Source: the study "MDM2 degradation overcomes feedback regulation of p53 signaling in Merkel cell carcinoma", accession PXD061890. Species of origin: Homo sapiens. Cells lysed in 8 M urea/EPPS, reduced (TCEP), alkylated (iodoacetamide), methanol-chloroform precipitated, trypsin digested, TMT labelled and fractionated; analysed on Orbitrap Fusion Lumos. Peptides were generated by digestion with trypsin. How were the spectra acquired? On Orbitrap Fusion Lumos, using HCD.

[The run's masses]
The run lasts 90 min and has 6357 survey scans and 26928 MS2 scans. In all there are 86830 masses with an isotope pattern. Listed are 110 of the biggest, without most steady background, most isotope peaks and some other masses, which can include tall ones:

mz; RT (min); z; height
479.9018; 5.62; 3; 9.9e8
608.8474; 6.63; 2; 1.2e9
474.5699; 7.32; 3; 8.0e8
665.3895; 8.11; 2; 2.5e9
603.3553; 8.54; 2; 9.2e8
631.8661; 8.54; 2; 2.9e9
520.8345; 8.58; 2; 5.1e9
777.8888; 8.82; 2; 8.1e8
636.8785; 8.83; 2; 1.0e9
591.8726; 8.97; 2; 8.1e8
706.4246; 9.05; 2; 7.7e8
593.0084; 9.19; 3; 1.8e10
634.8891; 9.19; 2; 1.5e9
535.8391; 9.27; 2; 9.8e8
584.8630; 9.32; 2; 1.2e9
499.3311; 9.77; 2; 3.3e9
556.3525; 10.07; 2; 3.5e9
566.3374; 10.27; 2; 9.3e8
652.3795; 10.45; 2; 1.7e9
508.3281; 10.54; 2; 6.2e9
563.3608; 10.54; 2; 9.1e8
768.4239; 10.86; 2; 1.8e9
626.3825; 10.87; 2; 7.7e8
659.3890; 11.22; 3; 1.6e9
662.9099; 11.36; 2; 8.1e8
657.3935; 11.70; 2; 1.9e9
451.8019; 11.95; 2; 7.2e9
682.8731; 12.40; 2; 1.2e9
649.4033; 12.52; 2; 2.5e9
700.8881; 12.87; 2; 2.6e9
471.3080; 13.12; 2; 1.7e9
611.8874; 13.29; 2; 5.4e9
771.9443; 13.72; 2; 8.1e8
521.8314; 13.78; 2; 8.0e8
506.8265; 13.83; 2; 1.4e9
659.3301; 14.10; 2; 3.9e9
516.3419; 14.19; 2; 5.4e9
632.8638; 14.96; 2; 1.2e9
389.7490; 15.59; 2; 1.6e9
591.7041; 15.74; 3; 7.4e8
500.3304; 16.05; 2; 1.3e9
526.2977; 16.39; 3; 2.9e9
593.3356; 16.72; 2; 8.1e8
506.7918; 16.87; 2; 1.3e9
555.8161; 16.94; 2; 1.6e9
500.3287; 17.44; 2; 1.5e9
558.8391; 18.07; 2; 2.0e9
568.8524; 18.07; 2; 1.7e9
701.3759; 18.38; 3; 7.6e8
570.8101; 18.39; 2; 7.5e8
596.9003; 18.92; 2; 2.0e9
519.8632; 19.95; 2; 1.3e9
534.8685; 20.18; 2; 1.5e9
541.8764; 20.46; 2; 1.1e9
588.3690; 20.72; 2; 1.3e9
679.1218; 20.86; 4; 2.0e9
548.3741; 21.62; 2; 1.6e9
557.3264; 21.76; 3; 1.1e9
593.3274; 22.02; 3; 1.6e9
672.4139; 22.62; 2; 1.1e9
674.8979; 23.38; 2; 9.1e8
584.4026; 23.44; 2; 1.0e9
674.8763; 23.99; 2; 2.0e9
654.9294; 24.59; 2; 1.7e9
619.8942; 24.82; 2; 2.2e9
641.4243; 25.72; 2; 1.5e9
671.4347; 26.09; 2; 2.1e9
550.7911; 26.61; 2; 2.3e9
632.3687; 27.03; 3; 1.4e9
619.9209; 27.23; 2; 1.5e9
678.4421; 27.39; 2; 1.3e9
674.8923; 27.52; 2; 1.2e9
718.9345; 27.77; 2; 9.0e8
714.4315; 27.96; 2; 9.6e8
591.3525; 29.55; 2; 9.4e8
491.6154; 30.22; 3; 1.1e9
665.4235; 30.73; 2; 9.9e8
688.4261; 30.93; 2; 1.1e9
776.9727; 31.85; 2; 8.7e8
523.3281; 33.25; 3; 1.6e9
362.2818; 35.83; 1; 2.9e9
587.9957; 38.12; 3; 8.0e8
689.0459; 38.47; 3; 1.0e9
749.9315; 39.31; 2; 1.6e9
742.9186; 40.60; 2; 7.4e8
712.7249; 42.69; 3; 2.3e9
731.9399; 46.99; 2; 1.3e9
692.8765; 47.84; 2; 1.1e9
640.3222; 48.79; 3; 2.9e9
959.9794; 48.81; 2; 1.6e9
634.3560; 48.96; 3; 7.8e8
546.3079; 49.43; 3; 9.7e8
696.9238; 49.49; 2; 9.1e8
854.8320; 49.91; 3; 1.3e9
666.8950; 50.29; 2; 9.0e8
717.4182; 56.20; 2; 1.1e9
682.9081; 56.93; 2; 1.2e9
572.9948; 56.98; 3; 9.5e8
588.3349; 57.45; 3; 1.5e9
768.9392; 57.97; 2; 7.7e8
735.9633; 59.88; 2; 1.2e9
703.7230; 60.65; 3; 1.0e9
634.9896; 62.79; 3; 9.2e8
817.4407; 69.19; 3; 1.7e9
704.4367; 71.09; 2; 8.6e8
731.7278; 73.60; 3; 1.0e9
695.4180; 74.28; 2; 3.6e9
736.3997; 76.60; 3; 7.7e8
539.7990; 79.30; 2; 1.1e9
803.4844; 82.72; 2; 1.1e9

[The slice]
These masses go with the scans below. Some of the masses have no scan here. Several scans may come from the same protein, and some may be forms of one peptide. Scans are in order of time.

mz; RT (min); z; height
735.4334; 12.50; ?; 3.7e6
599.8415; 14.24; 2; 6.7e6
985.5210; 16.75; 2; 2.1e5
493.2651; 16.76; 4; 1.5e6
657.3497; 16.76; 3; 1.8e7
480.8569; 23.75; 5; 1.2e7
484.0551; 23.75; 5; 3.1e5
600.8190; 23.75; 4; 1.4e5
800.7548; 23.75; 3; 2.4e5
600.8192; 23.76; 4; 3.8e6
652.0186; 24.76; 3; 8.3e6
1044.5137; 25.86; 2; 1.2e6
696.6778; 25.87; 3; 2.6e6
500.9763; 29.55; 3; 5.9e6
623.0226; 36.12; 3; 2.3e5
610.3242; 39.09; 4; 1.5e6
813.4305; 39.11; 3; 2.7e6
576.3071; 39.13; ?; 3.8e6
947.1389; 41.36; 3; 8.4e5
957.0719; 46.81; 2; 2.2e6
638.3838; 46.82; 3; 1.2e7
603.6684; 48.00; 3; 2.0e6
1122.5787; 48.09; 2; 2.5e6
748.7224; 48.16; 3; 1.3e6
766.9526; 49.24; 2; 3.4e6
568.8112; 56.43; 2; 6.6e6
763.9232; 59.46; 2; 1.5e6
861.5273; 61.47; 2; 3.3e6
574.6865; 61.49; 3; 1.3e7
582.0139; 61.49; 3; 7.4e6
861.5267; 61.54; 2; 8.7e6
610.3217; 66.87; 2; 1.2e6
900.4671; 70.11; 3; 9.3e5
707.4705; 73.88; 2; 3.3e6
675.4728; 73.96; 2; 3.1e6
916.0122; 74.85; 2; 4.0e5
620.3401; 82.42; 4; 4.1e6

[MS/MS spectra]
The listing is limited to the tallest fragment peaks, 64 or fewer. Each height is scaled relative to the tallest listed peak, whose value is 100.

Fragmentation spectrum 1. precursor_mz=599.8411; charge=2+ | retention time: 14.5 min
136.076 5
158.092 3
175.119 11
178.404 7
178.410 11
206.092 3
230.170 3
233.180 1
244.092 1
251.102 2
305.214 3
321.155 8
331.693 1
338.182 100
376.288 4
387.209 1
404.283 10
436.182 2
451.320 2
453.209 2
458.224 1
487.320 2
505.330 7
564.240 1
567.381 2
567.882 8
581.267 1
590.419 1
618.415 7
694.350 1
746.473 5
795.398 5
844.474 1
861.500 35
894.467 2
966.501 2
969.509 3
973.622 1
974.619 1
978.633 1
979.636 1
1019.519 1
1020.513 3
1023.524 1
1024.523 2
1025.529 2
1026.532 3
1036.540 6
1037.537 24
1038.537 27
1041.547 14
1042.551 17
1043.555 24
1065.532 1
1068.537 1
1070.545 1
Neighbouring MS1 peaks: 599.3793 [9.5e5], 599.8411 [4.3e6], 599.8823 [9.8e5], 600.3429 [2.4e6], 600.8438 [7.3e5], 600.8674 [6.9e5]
What each peak is:
338.182  y2
861.500  b5
175.119  y1
404.283  b1
321.155  y2-17
505.330  b2
618.415  b3
136.076  imm. Y
795.398  y6
746.473  b4
376.288  a1
158.092  y1-17
305.214  cleaved tag
436.182  y3-17
487.320  b2-18
453.209  y3
590.419  a3
458.224  internal TLQD
564.240  y4-17
244.092  internal QD
844.474  b5-17
694.350  y5
581.267  y4
Proposed peptide: (tmtpro)-VTLQDYR, probability 0.99
Source protein: Abscission/NoCut checkpoint regulator (ZFYVE19, Q96K21)

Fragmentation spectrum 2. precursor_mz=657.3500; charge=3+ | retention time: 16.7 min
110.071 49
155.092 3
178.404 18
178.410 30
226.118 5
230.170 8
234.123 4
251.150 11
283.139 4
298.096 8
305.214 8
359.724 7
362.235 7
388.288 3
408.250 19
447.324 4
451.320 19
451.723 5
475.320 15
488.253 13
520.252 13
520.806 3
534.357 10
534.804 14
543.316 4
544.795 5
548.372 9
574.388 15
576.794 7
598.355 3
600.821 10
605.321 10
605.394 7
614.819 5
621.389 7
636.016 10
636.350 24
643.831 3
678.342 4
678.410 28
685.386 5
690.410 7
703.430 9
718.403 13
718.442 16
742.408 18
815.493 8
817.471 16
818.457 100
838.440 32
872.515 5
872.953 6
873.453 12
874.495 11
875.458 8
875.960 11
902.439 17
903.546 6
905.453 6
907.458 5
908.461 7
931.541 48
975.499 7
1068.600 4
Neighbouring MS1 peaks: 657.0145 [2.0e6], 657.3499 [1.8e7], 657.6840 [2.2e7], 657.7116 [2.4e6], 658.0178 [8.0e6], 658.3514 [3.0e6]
What each peak is:
818.457  b5
110.071  imm. H
931.541  b6
838.440  y5-64
678.410  y4-64
451.320  y1
742.408  y4
902.439  y5
475.320  b2
574.388  b3
534.804  b7^2
488.253  y6-64^2
520.252  y6^2
251.150  internal IH
636.016  parent-64^3
534.357  y2-64
703.430  b4
298.096  internal HC(cam)
305.214  cleaved tag
975.499  y6-64
576.794  y7^2
621.389  y3-64
362.235  b1
903.546  a6
614.819  b8^2
544.795  y7-64^2
685.386  y3
451.723  y5^2
1068.600  b7
447.324  a2
598.355  y2
Proposed peptide: (tmtpro)-GIVEDIHC(cam)GSM(ox)K(tmtpro), probability 0.99
Source protein: SWI/SNF-related matrix-associated actin-dependent regulator of chromatin subfamily A member 2 (SMARCA2, P51531)

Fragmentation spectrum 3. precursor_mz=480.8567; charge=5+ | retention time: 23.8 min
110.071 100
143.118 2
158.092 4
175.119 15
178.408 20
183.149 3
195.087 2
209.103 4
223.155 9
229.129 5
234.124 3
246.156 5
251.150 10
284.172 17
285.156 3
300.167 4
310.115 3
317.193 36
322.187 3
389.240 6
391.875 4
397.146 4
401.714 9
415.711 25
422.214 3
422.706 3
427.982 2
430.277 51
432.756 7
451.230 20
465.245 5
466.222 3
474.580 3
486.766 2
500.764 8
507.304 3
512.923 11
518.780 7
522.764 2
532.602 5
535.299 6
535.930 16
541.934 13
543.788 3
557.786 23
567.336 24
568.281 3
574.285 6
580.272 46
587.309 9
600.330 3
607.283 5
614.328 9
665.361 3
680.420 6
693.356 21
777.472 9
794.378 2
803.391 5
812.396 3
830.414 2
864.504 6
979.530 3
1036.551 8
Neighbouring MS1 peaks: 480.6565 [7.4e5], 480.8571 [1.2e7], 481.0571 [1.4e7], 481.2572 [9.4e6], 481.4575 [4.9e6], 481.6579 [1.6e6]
What each peak is:
110.071  imm. H
430.277  y4
580.272  b2
317.193  y3
415.711  b4^2
567.336  y5
557.786  b7^2
693.356  b3
451.230  b5^2
284.172  y5^2
175.119  y1
541.934  b12^3
512.923  b11^3
251.150  internal LH
614.328  b8^2
223.155  internal LH-28
777.472  y7
587.309  y11^2
500.764  b6^2
1036.551  y10
432.756  y8^2
518.780  y10^2
389.240  y7^2
680.420  y6
864.504  y8
574.285  b13^3
246.156  y2
229.129  y2-17
803.391  b12-18^2
465.245  b1
158.092  y1-17
397.146  internal HGDS
391.875  y11^3
209.103  internal HA
300.167  y3-17
310.115  internal HGD
665.361  a3
285.156  internal AVN
812.396  b12^2
322.187  internal LHA
422.214  internal HAVN
979.530  y9
474.580  b10^3
195.087  internal HG
830.414  b4
Proposed peptide: (tmtpro)-C(cam)DLHAVNIHGDSPLHIAAR, probability 0.99
Source protein: Histone-lysine N-methyltransferase EHMT1 (EHMT1, Q9H9B1)

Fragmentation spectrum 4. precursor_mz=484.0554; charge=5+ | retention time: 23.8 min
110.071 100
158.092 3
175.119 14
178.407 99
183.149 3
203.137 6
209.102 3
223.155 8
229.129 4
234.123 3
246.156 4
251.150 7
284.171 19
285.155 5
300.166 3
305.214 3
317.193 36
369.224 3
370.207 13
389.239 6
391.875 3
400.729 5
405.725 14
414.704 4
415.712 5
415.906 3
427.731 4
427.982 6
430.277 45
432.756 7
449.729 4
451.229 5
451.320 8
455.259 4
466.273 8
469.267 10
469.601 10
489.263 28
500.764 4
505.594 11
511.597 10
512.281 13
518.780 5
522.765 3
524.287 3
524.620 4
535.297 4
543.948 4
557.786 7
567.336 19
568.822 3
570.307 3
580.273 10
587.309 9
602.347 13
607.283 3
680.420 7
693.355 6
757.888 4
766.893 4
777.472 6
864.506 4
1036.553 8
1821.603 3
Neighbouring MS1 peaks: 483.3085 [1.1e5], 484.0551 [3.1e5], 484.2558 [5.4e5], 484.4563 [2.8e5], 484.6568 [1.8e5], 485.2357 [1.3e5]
What each peak is: -
Proposed peptide: unassigned

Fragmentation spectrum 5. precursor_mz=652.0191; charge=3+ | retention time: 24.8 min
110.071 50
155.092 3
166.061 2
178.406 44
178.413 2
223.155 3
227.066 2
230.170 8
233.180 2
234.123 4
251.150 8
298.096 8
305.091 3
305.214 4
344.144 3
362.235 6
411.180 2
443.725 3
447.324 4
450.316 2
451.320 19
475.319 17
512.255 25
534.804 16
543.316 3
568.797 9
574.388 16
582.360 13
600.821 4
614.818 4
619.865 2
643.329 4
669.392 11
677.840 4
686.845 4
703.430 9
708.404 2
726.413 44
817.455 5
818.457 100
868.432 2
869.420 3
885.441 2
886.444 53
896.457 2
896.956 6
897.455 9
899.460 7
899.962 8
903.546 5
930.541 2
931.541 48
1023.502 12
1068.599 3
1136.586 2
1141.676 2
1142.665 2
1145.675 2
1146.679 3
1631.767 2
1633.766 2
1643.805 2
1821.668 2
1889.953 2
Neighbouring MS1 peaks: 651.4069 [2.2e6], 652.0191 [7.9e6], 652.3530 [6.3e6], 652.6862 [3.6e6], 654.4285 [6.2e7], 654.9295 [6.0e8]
Compared with scan 2, the neutral mass is about 15.99 Da lighter. Shared peaks include that scan's b3, b4, b5, b6, b7, b7^2, b8^2 and y1. Moved by the same mass, divided by the ion's charge: that scan's y2 to 582.360, y3 to 669.392, y4 to 726.413, y5 to 886.444, y5^2 to 443.725.
What each peak is:
818.457  b5
886.444  y5
110.071  imm. H
931.541  b6
726.413  y4
512.255  y6^2
451.320  y1
475.319  b2
534.804  b7^2
574.388  b3
582.360  y2
1023.502  y6
669.392  y3
703.430  b4
568.797  y7^2
251.150  internal IH
298.096  internal HC(cam)
362.235  b1
903.546  a6
686.845  b10^2
447.324  a2
677.840  b10-18^2
305.214  cleaved tag
614.818  b8^2
643.329  b9^2
1068.599  b7
223.155  internal IH-28
869.420  y5-17
443.725  y5^2
344.144  internal VED
305.091  internal C(cam)GS
411.180  internal IHC(cam)
1136.586  y7
708.404  y4-18
868.432  y5-18
Proposed peptide: (tmtpro)-GIVEDIHC(cam)GSMK(tmtpro), probability 0.99
Source protein: SWI/SNF-related matrix-associated actin-dependent regulator of chromatin subfamily A member 2 (SMARCA2, P51531)

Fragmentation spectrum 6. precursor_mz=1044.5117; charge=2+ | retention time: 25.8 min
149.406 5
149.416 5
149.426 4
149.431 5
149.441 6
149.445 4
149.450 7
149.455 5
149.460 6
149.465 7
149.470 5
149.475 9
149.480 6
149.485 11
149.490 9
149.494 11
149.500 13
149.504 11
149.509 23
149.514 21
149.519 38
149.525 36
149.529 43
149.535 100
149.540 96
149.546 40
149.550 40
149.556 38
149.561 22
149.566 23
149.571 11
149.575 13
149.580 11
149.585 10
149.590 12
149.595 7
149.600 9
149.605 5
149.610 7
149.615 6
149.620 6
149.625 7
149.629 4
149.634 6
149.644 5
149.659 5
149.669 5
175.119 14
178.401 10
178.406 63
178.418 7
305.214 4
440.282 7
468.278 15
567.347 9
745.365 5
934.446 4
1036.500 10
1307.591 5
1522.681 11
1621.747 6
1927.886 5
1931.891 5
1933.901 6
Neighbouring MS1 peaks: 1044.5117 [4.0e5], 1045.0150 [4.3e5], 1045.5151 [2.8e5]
What each peak is:
468.278  b1
175.119  y1
567.347  b2
440.282  a1
745.365  y6
305.214  cleaved tag
Proposed peptide: (tmtpro)-YVSQNC(cam)VTSPMNIDR, probability 0.90
Source protein: Histone-lysine N-methyltransferase EHMT1 (EHMT1, Q9H9B1)

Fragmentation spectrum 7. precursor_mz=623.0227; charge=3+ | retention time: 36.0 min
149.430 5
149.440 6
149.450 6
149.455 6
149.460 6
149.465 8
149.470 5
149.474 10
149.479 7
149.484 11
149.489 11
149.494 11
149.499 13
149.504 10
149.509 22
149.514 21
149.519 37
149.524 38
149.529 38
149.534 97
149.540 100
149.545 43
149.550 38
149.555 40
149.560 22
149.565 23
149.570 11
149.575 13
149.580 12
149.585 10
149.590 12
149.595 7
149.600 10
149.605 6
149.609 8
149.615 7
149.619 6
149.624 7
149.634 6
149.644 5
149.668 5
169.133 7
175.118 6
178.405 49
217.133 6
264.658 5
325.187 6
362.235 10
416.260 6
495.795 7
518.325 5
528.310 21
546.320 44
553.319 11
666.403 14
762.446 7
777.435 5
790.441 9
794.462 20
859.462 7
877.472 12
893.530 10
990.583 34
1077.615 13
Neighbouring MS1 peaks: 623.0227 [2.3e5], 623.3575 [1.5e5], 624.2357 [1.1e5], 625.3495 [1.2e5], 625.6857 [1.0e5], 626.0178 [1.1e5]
What each peak is:
546.320  b3
990.583  y8
528.310  b3-18
794.462  y6
666.403  y5
1077.615  y9
877.472  b6
553.319  y4
893.530  y7
362.235  b1
790.441  b5
762.446  a5
495.795  y8^2
859.462  b6-18
325.187  internal PVQ
175.118  y1
416.260  y3
518.325  a3
777.435  y6-17
Proposed peptide: (tmtpro)-GPSPFSPVQLHQLR, probability 0.99
Source protein: SWI/SNF-related matrix-associated actin-dependent regulator of chromatin subfamily A member 2 (SMARCA2, P51531)

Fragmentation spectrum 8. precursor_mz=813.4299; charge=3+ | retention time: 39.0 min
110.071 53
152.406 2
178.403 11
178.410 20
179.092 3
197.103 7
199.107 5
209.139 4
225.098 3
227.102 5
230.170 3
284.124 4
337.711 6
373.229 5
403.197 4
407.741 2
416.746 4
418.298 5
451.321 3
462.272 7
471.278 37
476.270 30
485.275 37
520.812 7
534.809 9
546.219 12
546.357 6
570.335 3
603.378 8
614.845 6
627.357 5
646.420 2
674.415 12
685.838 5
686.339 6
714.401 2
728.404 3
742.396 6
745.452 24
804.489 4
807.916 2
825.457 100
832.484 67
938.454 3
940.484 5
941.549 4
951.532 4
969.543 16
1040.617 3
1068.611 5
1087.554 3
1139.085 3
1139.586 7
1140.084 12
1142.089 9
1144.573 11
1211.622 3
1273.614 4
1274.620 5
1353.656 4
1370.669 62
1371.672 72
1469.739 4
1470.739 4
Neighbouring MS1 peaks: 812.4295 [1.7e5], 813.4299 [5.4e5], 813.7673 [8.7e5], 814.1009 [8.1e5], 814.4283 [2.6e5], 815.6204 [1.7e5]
What each peak is:
825.457  y9
1371.672  y14 isotope
832.484  b6
1370.669  y14
110.071  imm. H
485.275  b7^2
476.270  b7-18^2
745.452  b5
969.543  b7
546.219  internal PEGFD
674.415  b4
1144.573  y12
534.809  b8^2
603.378  b3
197.103  internal SH-28
686.339  y14^2 isotope
546.357  b2
627.357  y7
199.107  internal PT
1068.611  b8
227.102  internal PE
418.298  b1
940.484  y10
1274.620  y13 isotope
685.838  y14^2
1470.739  y15 isotope
941.549  a7
284.124  internal PEG
951.532  b7-18
804.489  a6
1273.614  y13
1469.739  y15
570.335  y6
728.404  y8
1040.617  a8
225.098  internal SH
1087.554  y11
938.454  y20-17^2
646.420  a4
Proposed peptide: (tmtpro)-LQGAASHVPEGFDPTGPAGLGR, probability 0.99
Source protein: Histone-lysine N-methyltransferase EHMT1 (EHMT1, Q9H9B1)

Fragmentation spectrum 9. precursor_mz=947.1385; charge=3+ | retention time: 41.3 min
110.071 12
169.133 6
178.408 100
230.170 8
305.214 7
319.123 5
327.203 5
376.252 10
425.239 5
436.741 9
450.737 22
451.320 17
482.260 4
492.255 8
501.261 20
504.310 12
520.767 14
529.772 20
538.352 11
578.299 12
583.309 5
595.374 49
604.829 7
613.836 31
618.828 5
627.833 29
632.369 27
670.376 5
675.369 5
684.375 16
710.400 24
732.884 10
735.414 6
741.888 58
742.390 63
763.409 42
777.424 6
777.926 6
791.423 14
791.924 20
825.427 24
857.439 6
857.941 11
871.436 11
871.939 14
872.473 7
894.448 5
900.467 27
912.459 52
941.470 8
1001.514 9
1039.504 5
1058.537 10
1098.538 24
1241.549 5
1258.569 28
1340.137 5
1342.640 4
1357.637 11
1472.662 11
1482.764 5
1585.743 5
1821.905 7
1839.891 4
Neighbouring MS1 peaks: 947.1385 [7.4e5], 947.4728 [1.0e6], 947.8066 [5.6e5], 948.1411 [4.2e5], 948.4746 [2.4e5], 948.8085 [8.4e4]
What each peak is:
742.390  b11^2 isotope
741.888  b11^2
912.459  y6
595.374  y3
763.409  b4
627.833  b9^2
1258.569  y8
632.369  b3
900.467  b5
825.427  y5
1098.538  y7
710.400  y4
450.737  b5^2
501.261  b6^2
791.924  b12^2 isotope
529.772  b7^2
451.320  y1
684.375  b10^2
871.939  b13^2 isotope
791.423  b12^2
520.767  b7-18^2
504.310  b2
578.299  b8^2
110.071  imm. H
1472.662  y10
1357.637  y9
538.352  y2
871.436  b13^2
376.252  b1
1058.537  b7
732.884  b11-18^2
1001.514  b6
941.470  parent-17^3
492.255  b6-18^2
872.473  a5
305.214  cleaved tag
735.414  a4
425.239  internal PVLD
894.448  y6-18
1482.764  b11
675.369  b10-18^2
1241.549  y8-17
1585.743  y11
618.828  b9-18^2
Proposed peptide: (tmtpro)-AQQMHTGPVLDVC(cam)WSDDGSK(tmtpro), probability 0.99
Source protein: mRNA export factor RAE1 (RAE1, P78406)

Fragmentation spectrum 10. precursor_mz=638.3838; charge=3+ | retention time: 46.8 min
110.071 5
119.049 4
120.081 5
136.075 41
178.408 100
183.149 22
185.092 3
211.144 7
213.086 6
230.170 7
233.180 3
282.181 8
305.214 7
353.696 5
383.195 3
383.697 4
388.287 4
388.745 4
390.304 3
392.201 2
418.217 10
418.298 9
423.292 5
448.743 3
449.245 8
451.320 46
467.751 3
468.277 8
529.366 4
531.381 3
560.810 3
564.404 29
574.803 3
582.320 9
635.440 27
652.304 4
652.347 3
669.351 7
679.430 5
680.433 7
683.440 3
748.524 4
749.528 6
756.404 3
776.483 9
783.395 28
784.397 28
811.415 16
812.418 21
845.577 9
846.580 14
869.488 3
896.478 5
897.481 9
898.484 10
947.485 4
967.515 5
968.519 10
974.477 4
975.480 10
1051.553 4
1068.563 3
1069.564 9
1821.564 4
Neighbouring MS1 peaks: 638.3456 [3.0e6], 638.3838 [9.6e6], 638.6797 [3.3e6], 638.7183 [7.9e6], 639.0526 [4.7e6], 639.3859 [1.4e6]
What each peak is:
451.320  y1
136.075  imm. Y
564.404  y2
784.397  b4 isotope
783.395  b4
635.440  y3
845.577  y5
582.320  b2
282.181  internal PIA
468.277  b1
669.351  b3
305.214  cleaved tag
896.478  b5
967.515  b6
423.292  y5^2
748.524  y4
1068.563  b7
Proposed peptide: (tmtpro)-YNSNLATPIAIK(tmtpro), probability 0.99
Source protein: Spindle and kinetochore-associated protein 3 (SKA3, Q8IX90)

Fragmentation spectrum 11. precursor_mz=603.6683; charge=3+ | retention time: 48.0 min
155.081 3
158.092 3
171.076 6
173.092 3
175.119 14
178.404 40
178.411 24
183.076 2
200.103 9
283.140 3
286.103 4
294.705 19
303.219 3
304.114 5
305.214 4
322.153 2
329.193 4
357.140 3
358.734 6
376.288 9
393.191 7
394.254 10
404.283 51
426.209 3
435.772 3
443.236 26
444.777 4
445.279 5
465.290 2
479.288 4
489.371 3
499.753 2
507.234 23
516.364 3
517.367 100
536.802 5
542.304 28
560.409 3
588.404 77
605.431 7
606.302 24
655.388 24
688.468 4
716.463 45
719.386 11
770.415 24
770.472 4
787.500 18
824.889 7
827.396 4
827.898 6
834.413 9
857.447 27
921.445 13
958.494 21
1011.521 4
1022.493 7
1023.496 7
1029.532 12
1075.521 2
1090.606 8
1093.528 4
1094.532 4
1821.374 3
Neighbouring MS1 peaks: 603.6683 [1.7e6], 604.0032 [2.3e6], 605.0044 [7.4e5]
What each peak is:
517.367  b2
588.404  b3
404.283  b1
716.463  b4
542.304  y5-64
857.447  y8-64
443.236  y4-64
655.388  y6-64
606.302  y5
770.415  y7-64
507.234  y4
958.494  y9-64
787.500  b5
175.119  y1
921.445  y8
1029.532  y10-64
719.386  y6
834.413  y7
200.103  internal AQ
376.288  a1
1090.606  b8
1023.496  y9 isotope
1022.493  y9
393.191  y3
304.114  internal TSD
286.103  internal TSD-18
688.468  a4
329.193  y3-64
305.214  cleaved tag
1094.532  y10 isotope
1093.528  y10
770.472  b5-17
560.409  a3
489.371  a2
173.092  internal AT
158.092  y1-17
155.081  internal AT-18
322.153  y2
1075.521  y10-18
Proposed peptide: (tmtpro)-VLAQATSDLVNAM(ox)R, probability 0.99
Source protein: Talin-2 (TLN2, Q9Y4G6)

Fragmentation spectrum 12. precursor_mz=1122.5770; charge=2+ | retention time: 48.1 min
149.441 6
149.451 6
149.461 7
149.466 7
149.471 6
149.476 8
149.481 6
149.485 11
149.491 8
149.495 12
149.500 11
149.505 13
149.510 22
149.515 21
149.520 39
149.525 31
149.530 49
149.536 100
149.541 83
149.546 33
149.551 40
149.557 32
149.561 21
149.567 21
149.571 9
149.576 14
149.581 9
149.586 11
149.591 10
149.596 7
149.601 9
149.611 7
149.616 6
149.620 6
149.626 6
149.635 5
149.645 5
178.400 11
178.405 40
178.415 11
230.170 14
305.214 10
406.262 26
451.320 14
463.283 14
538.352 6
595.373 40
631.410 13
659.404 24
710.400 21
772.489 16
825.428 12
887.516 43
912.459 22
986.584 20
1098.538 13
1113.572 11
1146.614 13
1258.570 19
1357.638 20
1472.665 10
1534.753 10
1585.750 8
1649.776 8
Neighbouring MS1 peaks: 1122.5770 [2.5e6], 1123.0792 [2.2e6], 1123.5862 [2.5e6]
Relative to scan 9, the neutral mass is about 595.25 Da lighter. Recurring here: that scan's y4, y5, y6, y7, y8, y9, y10 and y11. Moved by the same mass: scan 9's b6 to 406.262 (b1 here), b7 to 463.283 (b2 here), b11 to 887.516 (b6 here).
What each peak is:
887.516  b6
595.373  y3
406.262  b1
659.404  b4
912.459  y6
710.400  y4
986.584  b7
1357.638  y9
1258.570  y8
772.489  b5
451.320  y1
463.283  b2
1098.538  y7
1146.614  b8
631.410  a4
825.428  y5
1113.572  parent-18^2
1472.665  y10
1534.753  b11
305.214  cleaved tag
1585.750  y11
1649.776  b12
538.352  y2
Proposed peptide: (tmtpro)-TGPVLDVC(cam)WSDDGSK(tmtpro), probability 0.99
Source protein: mRNA export factor RAE1 (RAE1, P78406)

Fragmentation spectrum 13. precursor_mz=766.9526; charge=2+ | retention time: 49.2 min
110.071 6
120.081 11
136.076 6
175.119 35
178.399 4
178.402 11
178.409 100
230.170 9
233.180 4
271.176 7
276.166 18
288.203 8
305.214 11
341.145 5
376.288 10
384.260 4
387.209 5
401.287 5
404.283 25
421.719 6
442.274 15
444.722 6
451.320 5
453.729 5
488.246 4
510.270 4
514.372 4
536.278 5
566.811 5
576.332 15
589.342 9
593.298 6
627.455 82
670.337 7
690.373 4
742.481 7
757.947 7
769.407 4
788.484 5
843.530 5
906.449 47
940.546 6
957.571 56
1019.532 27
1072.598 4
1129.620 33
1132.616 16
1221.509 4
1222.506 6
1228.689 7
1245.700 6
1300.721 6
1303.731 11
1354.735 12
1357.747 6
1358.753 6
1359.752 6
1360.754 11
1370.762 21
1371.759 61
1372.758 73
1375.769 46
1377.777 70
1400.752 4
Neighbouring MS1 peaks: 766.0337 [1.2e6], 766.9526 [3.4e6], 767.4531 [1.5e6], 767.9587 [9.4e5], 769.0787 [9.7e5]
What each peak is:
627.455  y5
957.571  y8
906.449  b6
175.119  y1
1129.620  y10
1019.532  b7
404.283  b1
1132.616  b8
576.332  b3
305.214  cleaved tag
376.288  a1
288.203  y2
757.947  parent-18^2
742.481  y6
271.176  y2-17
1245.700  b9
940.546  y8-17
401.287  y3
843.530  y7
384.260  y3-17
1072.598  y9
514.372  y4
690.373  b4
Proposed peptide: (tmtpro)-VGDNTDLIILR, probability 0.99
Source protein: Adenylosuccinate lyase (ADSL, P30566)

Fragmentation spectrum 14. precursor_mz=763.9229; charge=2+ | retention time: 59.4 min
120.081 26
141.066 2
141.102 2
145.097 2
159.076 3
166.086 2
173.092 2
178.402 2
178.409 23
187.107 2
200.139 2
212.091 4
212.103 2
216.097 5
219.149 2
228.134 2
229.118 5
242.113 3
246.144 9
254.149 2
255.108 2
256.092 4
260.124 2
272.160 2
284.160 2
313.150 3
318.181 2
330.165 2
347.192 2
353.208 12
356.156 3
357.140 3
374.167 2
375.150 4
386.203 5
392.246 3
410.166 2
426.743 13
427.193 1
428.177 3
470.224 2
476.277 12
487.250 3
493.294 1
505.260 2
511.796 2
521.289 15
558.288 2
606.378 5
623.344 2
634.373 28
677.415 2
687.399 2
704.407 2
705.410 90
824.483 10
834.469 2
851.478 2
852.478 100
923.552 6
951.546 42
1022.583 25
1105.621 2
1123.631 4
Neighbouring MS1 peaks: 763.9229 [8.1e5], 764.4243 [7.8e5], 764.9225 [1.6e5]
What each peak is:
852.478  b5
705.410  b4
951.546  b6
634.373  b3
120.081  imm. F
1022.583  b7
521.289  b2
824.483  a5
246.144  y2
923.552  a6
229.118  y2-17
606.378  a3
216.097  internal TN
386.203  y4-18
1123.631  b8
242.113  internal TGT-18
392.246  b1
487.250  y5-18
159.076  internal TG
141.066  internal TG-18
677.415  a4
505.260  y5
228.134  y2-18
330.165  y3-17
347.192  y3
173.092  internal AT
254.149  internal VAT-18
1105.621  b8-18
318.181  internal AFV
145.097  internal AT-28
374.167  internal TGTN
687.399  b4-18
834.469  b5-18
260.124  internal TGT
558.288  y6-18
272.160  internal VAT
493.294  a2
Proposed peptide: (tmtpro)-SEIAFVATGTNL, probability 0.99
Source protein: Core-binding factor subunit beta (CBFB, Q13951)

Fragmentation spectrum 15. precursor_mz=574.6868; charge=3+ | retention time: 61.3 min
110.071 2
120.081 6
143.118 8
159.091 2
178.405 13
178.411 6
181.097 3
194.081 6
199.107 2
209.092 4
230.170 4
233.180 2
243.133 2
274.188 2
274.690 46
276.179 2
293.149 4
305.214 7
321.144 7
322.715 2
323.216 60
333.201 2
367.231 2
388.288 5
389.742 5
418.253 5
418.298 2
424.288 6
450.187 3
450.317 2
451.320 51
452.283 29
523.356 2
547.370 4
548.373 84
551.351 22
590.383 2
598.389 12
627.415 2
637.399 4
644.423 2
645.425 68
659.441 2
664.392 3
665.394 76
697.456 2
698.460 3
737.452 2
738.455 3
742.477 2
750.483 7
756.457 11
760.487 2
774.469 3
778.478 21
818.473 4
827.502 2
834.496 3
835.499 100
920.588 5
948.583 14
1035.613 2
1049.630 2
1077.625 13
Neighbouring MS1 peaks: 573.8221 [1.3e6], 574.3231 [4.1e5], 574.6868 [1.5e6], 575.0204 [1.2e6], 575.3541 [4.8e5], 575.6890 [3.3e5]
What each peak is:
835.499  b5
548.373  y2
665.394  b3
645.425  y3
323.216  y3^2
451.320  y1
274.690  y2^2
452.283  b1
551.351  b2
778.478  b4
948.583  b6
1077.625  b7
756.457  y4-18
750.483  a4
305.214  cleaved tag
120.081  imm. F
424.288  a1
920.588  a6
818.473  b5-17
637.399  a3
774.469  y4
243.133  internal IE
1049.630  a7
523.356  a2
627.415  y3-18
Proposed peptide: (tmtpro)-FVNLGIEPPK(tmtpro), probability 0.99
Source protein: 26S proteasome regulatory subunit 7 (PSMC2, P35998)

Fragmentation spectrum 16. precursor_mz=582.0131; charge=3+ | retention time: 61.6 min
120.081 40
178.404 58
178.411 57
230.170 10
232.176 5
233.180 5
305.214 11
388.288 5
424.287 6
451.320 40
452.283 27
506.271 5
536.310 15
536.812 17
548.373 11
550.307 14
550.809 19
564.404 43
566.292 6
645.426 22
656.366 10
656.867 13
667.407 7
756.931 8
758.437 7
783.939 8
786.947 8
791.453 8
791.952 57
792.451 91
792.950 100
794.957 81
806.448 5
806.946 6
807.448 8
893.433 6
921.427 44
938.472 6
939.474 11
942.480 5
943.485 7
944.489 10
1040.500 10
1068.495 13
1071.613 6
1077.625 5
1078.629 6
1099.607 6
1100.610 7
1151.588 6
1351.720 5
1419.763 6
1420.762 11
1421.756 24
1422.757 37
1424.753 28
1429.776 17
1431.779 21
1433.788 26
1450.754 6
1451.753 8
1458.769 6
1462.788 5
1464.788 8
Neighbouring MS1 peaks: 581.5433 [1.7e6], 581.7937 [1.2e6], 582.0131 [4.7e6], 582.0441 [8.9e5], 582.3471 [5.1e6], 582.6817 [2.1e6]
What each peak is: -
Proposed peptide: no reliable match

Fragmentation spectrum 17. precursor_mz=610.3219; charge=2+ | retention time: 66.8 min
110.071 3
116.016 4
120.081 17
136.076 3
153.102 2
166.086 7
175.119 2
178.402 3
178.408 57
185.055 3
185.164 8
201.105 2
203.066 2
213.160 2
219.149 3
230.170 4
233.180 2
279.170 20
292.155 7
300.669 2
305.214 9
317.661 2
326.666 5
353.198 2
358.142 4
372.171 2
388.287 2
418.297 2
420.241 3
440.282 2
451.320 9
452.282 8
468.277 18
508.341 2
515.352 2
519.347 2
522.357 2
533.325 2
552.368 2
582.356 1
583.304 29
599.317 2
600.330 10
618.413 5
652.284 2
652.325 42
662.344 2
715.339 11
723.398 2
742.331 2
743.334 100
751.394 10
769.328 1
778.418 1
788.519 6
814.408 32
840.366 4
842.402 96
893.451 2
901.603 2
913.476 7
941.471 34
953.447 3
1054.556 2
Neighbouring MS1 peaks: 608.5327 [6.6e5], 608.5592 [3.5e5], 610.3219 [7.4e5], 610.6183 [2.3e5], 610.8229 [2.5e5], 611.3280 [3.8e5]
What each peak is:
743.334  b3
842.402  b4
941.471  b5
814.408  a4
583.304  b2
279.170  y2
468.277  b1
120.081  imm. F
715.339  a3
305.214  cleaved tag
185.164  internal VL-28
913.476  a5
166.086  y1
136.076  imm. Y
440.282  a1
1054.556  b6
213.160  internal VL
Proposed peptide: (tmtpro)-YDC(cam)VVLF, probability 0.98
Source protein: Histone-lysine N-methyltransferase EHMT1 (EHMT1, Q9H9B1)

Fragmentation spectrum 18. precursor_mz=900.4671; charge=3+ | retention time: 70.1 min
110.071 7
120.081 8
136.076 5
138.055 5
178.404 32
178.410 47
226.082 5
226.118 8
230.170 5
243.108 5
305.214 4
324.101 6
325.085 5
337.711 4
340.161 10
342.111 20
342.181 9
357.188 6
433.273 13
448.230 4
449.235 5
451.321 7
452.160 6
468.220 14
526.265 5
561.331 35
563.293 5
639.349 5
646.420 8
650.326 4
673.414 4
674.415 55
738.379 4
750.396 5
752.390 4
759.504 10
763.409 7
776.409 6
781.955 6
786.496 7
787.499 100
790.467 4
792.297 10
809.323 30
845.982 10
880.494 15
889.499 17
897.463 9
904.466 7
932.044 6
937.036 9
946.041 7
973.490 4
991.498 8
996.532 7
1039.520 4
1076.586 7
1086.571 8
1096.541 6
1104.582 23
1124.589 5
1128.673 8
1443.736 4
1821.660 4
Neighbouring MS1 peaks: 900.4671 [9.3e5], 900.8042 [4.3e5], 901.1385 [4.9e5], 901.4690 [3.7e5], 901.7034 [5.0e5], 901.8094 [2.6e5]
What each peak is:
787.499  b4
674.415  b3
561.331  b2
809.323  y6
342.111  y2
889.499  b13^2
880.494  b13-18^2
468.220  internal PQNQ
433.273  b1
759.504  a4
792.297  y6-17
845.982  b12^2
340.161  internal PQN
937.036  b14-18^2
342.181  internal PPF
226.118  internal PQ
646.420  a3
1128.673  b7
120.081  imm. F
110.071  imm. H
946.041  b14^2
781.955  b11^2
324.101  y2-18
452.160  y3-18
526.265  internal PPFPS
563.293  internal PSLHQ
136.076  imm. Y
639.349  internal PPFPSL
243.108  internal QN
650.326  internal PSLHQS
305.214  cleaved tag
Proposed peptide: (tmtpro)-QQLLPPFPSLHQSLPQNQC(cam)Y, probability 0.99
Source protein: Histone-lysine N-methyltransferase EHMT1 (EHMT1, Q9H9B1)

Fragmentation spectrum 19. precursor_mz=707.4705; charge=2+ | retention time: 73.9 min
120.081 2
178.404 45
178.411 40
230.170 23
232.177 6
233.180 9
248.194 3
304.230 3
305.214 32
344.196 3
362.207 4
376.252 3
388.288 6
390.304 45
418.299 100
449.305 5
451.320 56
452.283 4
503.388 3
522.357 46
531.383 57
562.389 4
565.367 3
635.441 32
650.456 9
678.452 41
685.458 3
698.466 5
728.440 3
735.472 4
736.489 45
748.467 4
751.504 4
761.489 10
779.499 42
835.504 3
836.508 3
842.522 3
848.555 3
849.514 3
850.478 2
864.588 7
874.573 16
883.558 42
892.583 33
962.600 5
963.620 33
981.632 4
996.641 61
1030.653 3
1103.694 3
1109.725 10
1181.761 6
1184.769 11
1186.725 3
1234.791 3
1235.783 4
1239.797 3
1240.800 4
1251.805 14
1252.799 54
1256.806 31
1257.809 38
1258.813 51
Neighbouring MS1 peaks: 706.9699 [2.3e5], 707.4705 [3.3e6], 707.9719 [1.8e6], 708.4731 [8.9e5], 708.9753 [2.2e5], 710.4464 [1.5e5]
What each peak is:
418.299  b1
996.641  y6
531.383  b2
451.320  y1
522.357  y2
390.304  a1
736.489  y4
779.499  b4
883.558  y5
678.452  b3
963.620  b6
892.583  b5
635.441  y3
305.214  cleaved tag
874.573  b5-18
761.489  b4-18
650.456  a3
864.588  a5
698.466  parent-18^2
751.504  a4
362.207  internal LFT
503.388  a2
344.196  internal LFT-18
120.081  imm. F
Proposed peptide: (tmtpro)-ILFTLAK(tmtpro), probability 0.99
Source protein: Intraflagellar transport protein 122 homolog (IFT122, Q9HBG6)

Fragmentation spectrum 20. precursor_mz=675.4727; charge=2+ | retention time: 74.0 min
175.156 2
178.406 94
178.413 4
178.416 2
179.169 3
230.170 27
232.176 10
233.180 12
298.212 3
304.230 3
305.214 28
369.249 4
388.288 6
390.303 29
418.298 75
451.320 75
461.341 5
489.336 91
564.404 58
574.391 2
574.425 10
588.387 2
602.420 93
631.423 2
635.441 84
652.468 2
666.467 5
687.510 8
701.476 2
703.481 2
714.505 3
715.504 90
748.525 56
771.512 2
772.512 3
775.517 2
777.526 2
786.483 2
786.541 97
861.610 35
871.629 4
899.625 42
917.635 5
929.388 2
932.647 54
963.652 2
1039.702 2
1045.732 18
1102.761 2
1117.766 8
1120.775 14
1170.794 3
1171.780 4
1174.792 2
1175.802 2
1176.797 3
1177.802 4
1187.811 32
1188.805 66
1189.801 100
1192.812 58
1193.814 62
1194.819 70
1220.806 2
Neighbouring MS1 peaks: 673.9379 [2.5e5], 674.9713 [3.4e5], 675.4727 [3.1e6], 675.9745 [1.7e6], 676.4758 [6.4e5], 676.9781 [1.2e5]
What each peak is:
786.541  b5
602.420  b3
489.336  b2
715.504  b4
635.441  y3
418.298  b1
451.320  y1
564.404  y2
748.525  y4
932.647  y6
899.625  b6
861.610  y5
390.303  a1
305.214  cleaved tag
574.425  a3
687.510  a4
461.341  a2
666.467  parent-18^2
871.629  a6
369.249  internal ALLA
298.212  internal ALL
Proposed peptide: (tmtpro)-LALLALK(tmtpro), probability 0.98
Source protein: Superkiller complex protein 3 (SKIC3, Q6PGP7)

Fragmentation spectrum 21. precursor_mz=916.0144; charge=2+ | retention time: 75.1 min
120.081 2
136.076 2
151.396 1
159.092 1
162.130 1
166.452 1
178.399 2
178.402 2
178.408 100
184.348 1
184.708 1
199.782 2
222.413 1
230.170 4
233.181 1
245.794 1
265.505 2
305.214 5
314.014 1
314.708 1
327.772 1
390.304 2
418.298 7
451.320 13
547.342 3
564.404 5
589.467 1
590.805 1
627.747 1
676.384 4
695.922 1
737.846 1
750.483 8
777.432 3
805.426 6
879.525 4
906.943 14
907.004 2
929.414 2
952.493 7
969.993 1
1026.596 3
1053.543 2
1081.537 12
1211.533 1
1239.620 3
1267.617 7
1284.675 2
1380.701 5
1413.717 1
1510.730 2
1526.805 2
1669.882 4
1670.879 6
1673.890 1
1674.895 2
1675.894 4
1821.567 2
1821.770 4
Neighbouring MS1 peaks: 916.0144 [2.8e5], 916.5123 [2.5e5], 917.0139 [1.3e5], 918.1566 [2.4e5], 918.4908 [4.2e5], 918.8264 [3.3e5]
What each peak is:
451.320  y1
1081.537  b6
750.483  y3
952.493  b5
1267.617  b7
418.298  b1
805.426  b4
564.404  y2
305.214  cleaved tag
1380.701  b8
676.384  b3
879.525  y4
1026.596  y5
1239.620  a7
547.342  b2
777.432  a4
1284.675  y7
907.004  parent-18^2
390.304  a1
120.081  imm. F
1053.543  a6
1413.717  y8
159.092  imm. W
Proposed peptide: (tmtpro)-LEEEFEWLK(tmtpro), probability 0.99
Source protein: Inositol hexakisphosphate kinase 2 (IP6K2, Q9UHH9)

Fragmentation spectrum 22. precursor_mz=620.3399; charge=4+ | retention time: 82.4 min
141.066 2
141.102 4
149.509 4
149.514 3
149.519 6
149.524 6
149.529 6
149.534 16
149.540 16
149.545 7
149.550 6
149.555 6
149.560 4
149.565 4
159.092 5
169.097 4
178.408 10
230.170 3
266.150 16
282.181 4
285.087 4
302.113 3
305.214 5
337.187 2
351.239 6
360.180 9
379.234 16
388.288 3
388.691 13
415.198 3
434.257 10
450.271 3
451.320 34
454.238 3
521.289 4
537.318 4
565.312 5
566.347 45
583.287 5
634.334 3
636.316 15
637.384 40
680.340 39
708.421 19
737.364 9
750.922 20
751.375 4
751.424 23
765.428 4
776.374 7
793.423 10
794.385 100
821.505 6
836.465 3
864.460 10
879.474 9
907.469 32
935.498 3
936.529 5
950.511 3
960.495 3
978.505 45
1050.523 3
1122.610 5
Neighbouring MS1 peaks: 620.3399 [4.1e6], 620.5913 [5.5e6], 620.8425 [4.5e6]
What each peak is:
794.385  b5
566.347  y2
978.505  b7
637.384  y3
680.340  internal PPALWD
451.320  y1
907.469  b6
751.424  y11^2 isotope
750.922  y11^2
708.421  y4
379.234  internal LAPP
266.150  internal APP
636.316  b3
434.257  b1
879.474  a6
737.364  b4
776.374  b5-18
821.505  y5
936.529  y6
583.287  internal PALWD
305.214  cleaved tag
159.092  imm. W
565.312  internal PPALW
1122.610  y7
282.181  internal LAP
141.102  internal AP-28
521.289  b2
169.097  internal AP
960.495  b7-18
415.198  internal LWD
302.113  internal WD
950.511  a7
337.187  internal APPA
Proposed peptide: (tmtpro)-ESDTGLAPPALWDLAADK(tmtpro), probability 0.99
Source protein: 26S proteasome regulatory subunit 7 (PSMC2, P35998)

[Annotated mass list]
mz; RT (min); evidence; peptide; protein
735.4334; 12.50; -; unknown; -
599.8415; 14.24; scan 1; (tmtpro)-VTLQDYR; ZFYVE19
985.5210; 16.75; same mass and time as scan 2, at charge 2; (tmtpro)-GIVEDIHC(cam)GSM(ox)K(tmtpro); SMARCA2
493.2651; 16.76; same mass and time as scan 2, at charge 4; (tmtpro)-GIVEDIHC(cam)GSM(ox)K(tmtpro); SMARCA2
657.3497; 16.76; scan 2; (tmtpro)-GIVEDIHC(cam)GSM(ox)K(tmtpro); SMARCA2
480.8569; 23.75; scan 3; (tmtpro)-C(cam)DLHAVNIHGDSPLHIAAR; EHMT1
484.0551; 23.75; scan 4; unknown; -
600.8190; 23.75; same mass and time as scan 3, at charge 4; (tmtpro)-C(cam)DLHAVNIHGDSPLHIAAR; EHMT1
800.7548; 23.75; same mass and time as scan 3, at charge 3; (tmtpro)-C(cam)DLHAVNIHGDSPLHIAAR; EHMT1
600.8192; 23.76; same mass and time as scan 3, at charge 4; (tmtpro)-C(cam)DLHAVNIHGDSPLHIAAR; EHMT1
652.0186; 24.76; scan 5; (tmtpro)-GIVEDIHC(cam)GSMK(tmtpro); SMARCA2
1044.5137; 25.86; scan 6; (tmtpro)-YVSQNC(cam)VTSPMNIDR; EHMT1
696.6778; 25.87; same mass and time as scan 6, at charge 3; (tmtpro)-YVSQNC(cam)VTSPMNIDR; EHMT1
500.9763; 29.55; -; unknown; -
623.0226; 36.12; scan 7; (tmtpro)-GPSPFSPVQLHQLR; SMARCA2
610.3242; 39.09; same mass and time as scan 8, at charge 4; (tmtpro)-LQGAASHVPEGFDPTGPAGLGR; EHMT1
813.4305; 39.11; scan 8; (tmtpro)-LQGAASHVPEGFDPTGPAGLGR; EHMT1
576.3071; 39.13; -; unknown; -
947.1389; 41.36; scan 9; (tmtpro)-AQQMHTGPVLDVC(cam)WSDDGSK(tmtpro); RAE1
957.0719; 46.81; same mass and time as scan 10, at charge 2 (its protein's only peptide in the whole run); (tmtpro)-YNSNLATPIAIK(tmtpro); SKA3 (rests on one peptide)
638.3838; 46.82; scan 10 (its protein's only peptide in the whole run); (tmtpro)-YNSNLATPIAIK(tmtpro); SKA3 (rests on one peptide)
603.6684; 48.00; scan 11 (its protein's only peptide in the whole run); (tmtpro)-VLAQATSDLVNAM(ox)R; TLN2 (rests on one peptide)
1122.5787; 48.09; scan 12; (tmtpro)-TGPVLDVC(cam)WSDDGSK(tmtpro); RAE1
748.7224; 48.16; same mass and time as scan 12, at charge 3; (tmtpro)-TGPVLDVC(cam)WSDDGSK(tmtpro); RAE1
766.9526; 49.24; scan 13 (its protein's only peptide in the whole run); (tmtpro)-VGDNTDLIILR; ADSL (rests on one peptide)
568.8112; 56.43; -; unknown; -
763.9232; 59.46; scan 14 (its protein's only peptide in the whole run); (tmtpro)-SEIAFVATGTNL; CBFB (rests on one peptide)
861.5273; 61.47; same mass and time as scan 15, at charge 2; (tmtpro)-FVNLGIEPPK(tmtpro); PSMC2
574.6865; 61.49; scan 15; (tmtpro)-FVNLGIEPPK(tmtpro); PSMC2
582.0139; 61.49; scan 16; unknown; -
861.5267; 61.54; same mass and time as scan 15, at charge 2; (tmtpro)-FVNLGIEPPK(tmtpro); PSMC2
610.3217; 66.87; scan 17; (tmtpro)-YDC(cam)VVLF; EHMT1
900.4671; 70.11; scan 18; (tmtpro)-QQLLPPFPSLHQSLPQNQC(cam)Y; EHMT1
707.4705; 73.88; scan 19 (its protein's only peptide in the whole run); (tmtpro)-ILFTLAK(tmtpro); IFT122 (rests on one peptide)
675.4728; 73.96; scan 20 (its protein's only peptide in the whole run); (tmtpro)-LALLALK(tmtpro); SKIC3 (rests on one peptide)
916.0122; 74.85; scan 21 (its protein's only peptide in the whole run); (tmtpro)-LEEEFEWLK(tmtpro); IP6K2 (rests on one peptide)
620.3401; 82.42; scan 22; (tmtpro)-ESDTGLAPPALWDLAADK(tmtpro); PSMC2

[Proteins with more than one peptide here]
- Scans 2, 5 and 7: 2 peptides of SWI/SNF-related matrix-associated actin-dependent regulator of chromatin subfamily A member 2 (SMARCA2, P51531). These scans cover residues 84-95 and 170-183 of its 1590 residues.
- Scans 3, 6, 8, 17 and 18: 5 peptides of Histone-lysine N-methyltransferase EHMT1 (EHMT1, Q9H9B1). These scans cover residues 247-266, 685-706, 930-948, 952-958 and 1040-1054 of its 1298 residues.
- Scans 9 and 12: 2 peptides of mRNA export factor RAE1 (RAE1, P78406). These scans cover residues 81-100 of its 368 residues.
- Scans 15 and 22: 2 peptides of 26S proteasome regulatory subunit 7 (PSMC2, P35998). These scans cover residues 67-84 and 201-210 of its 433 residues.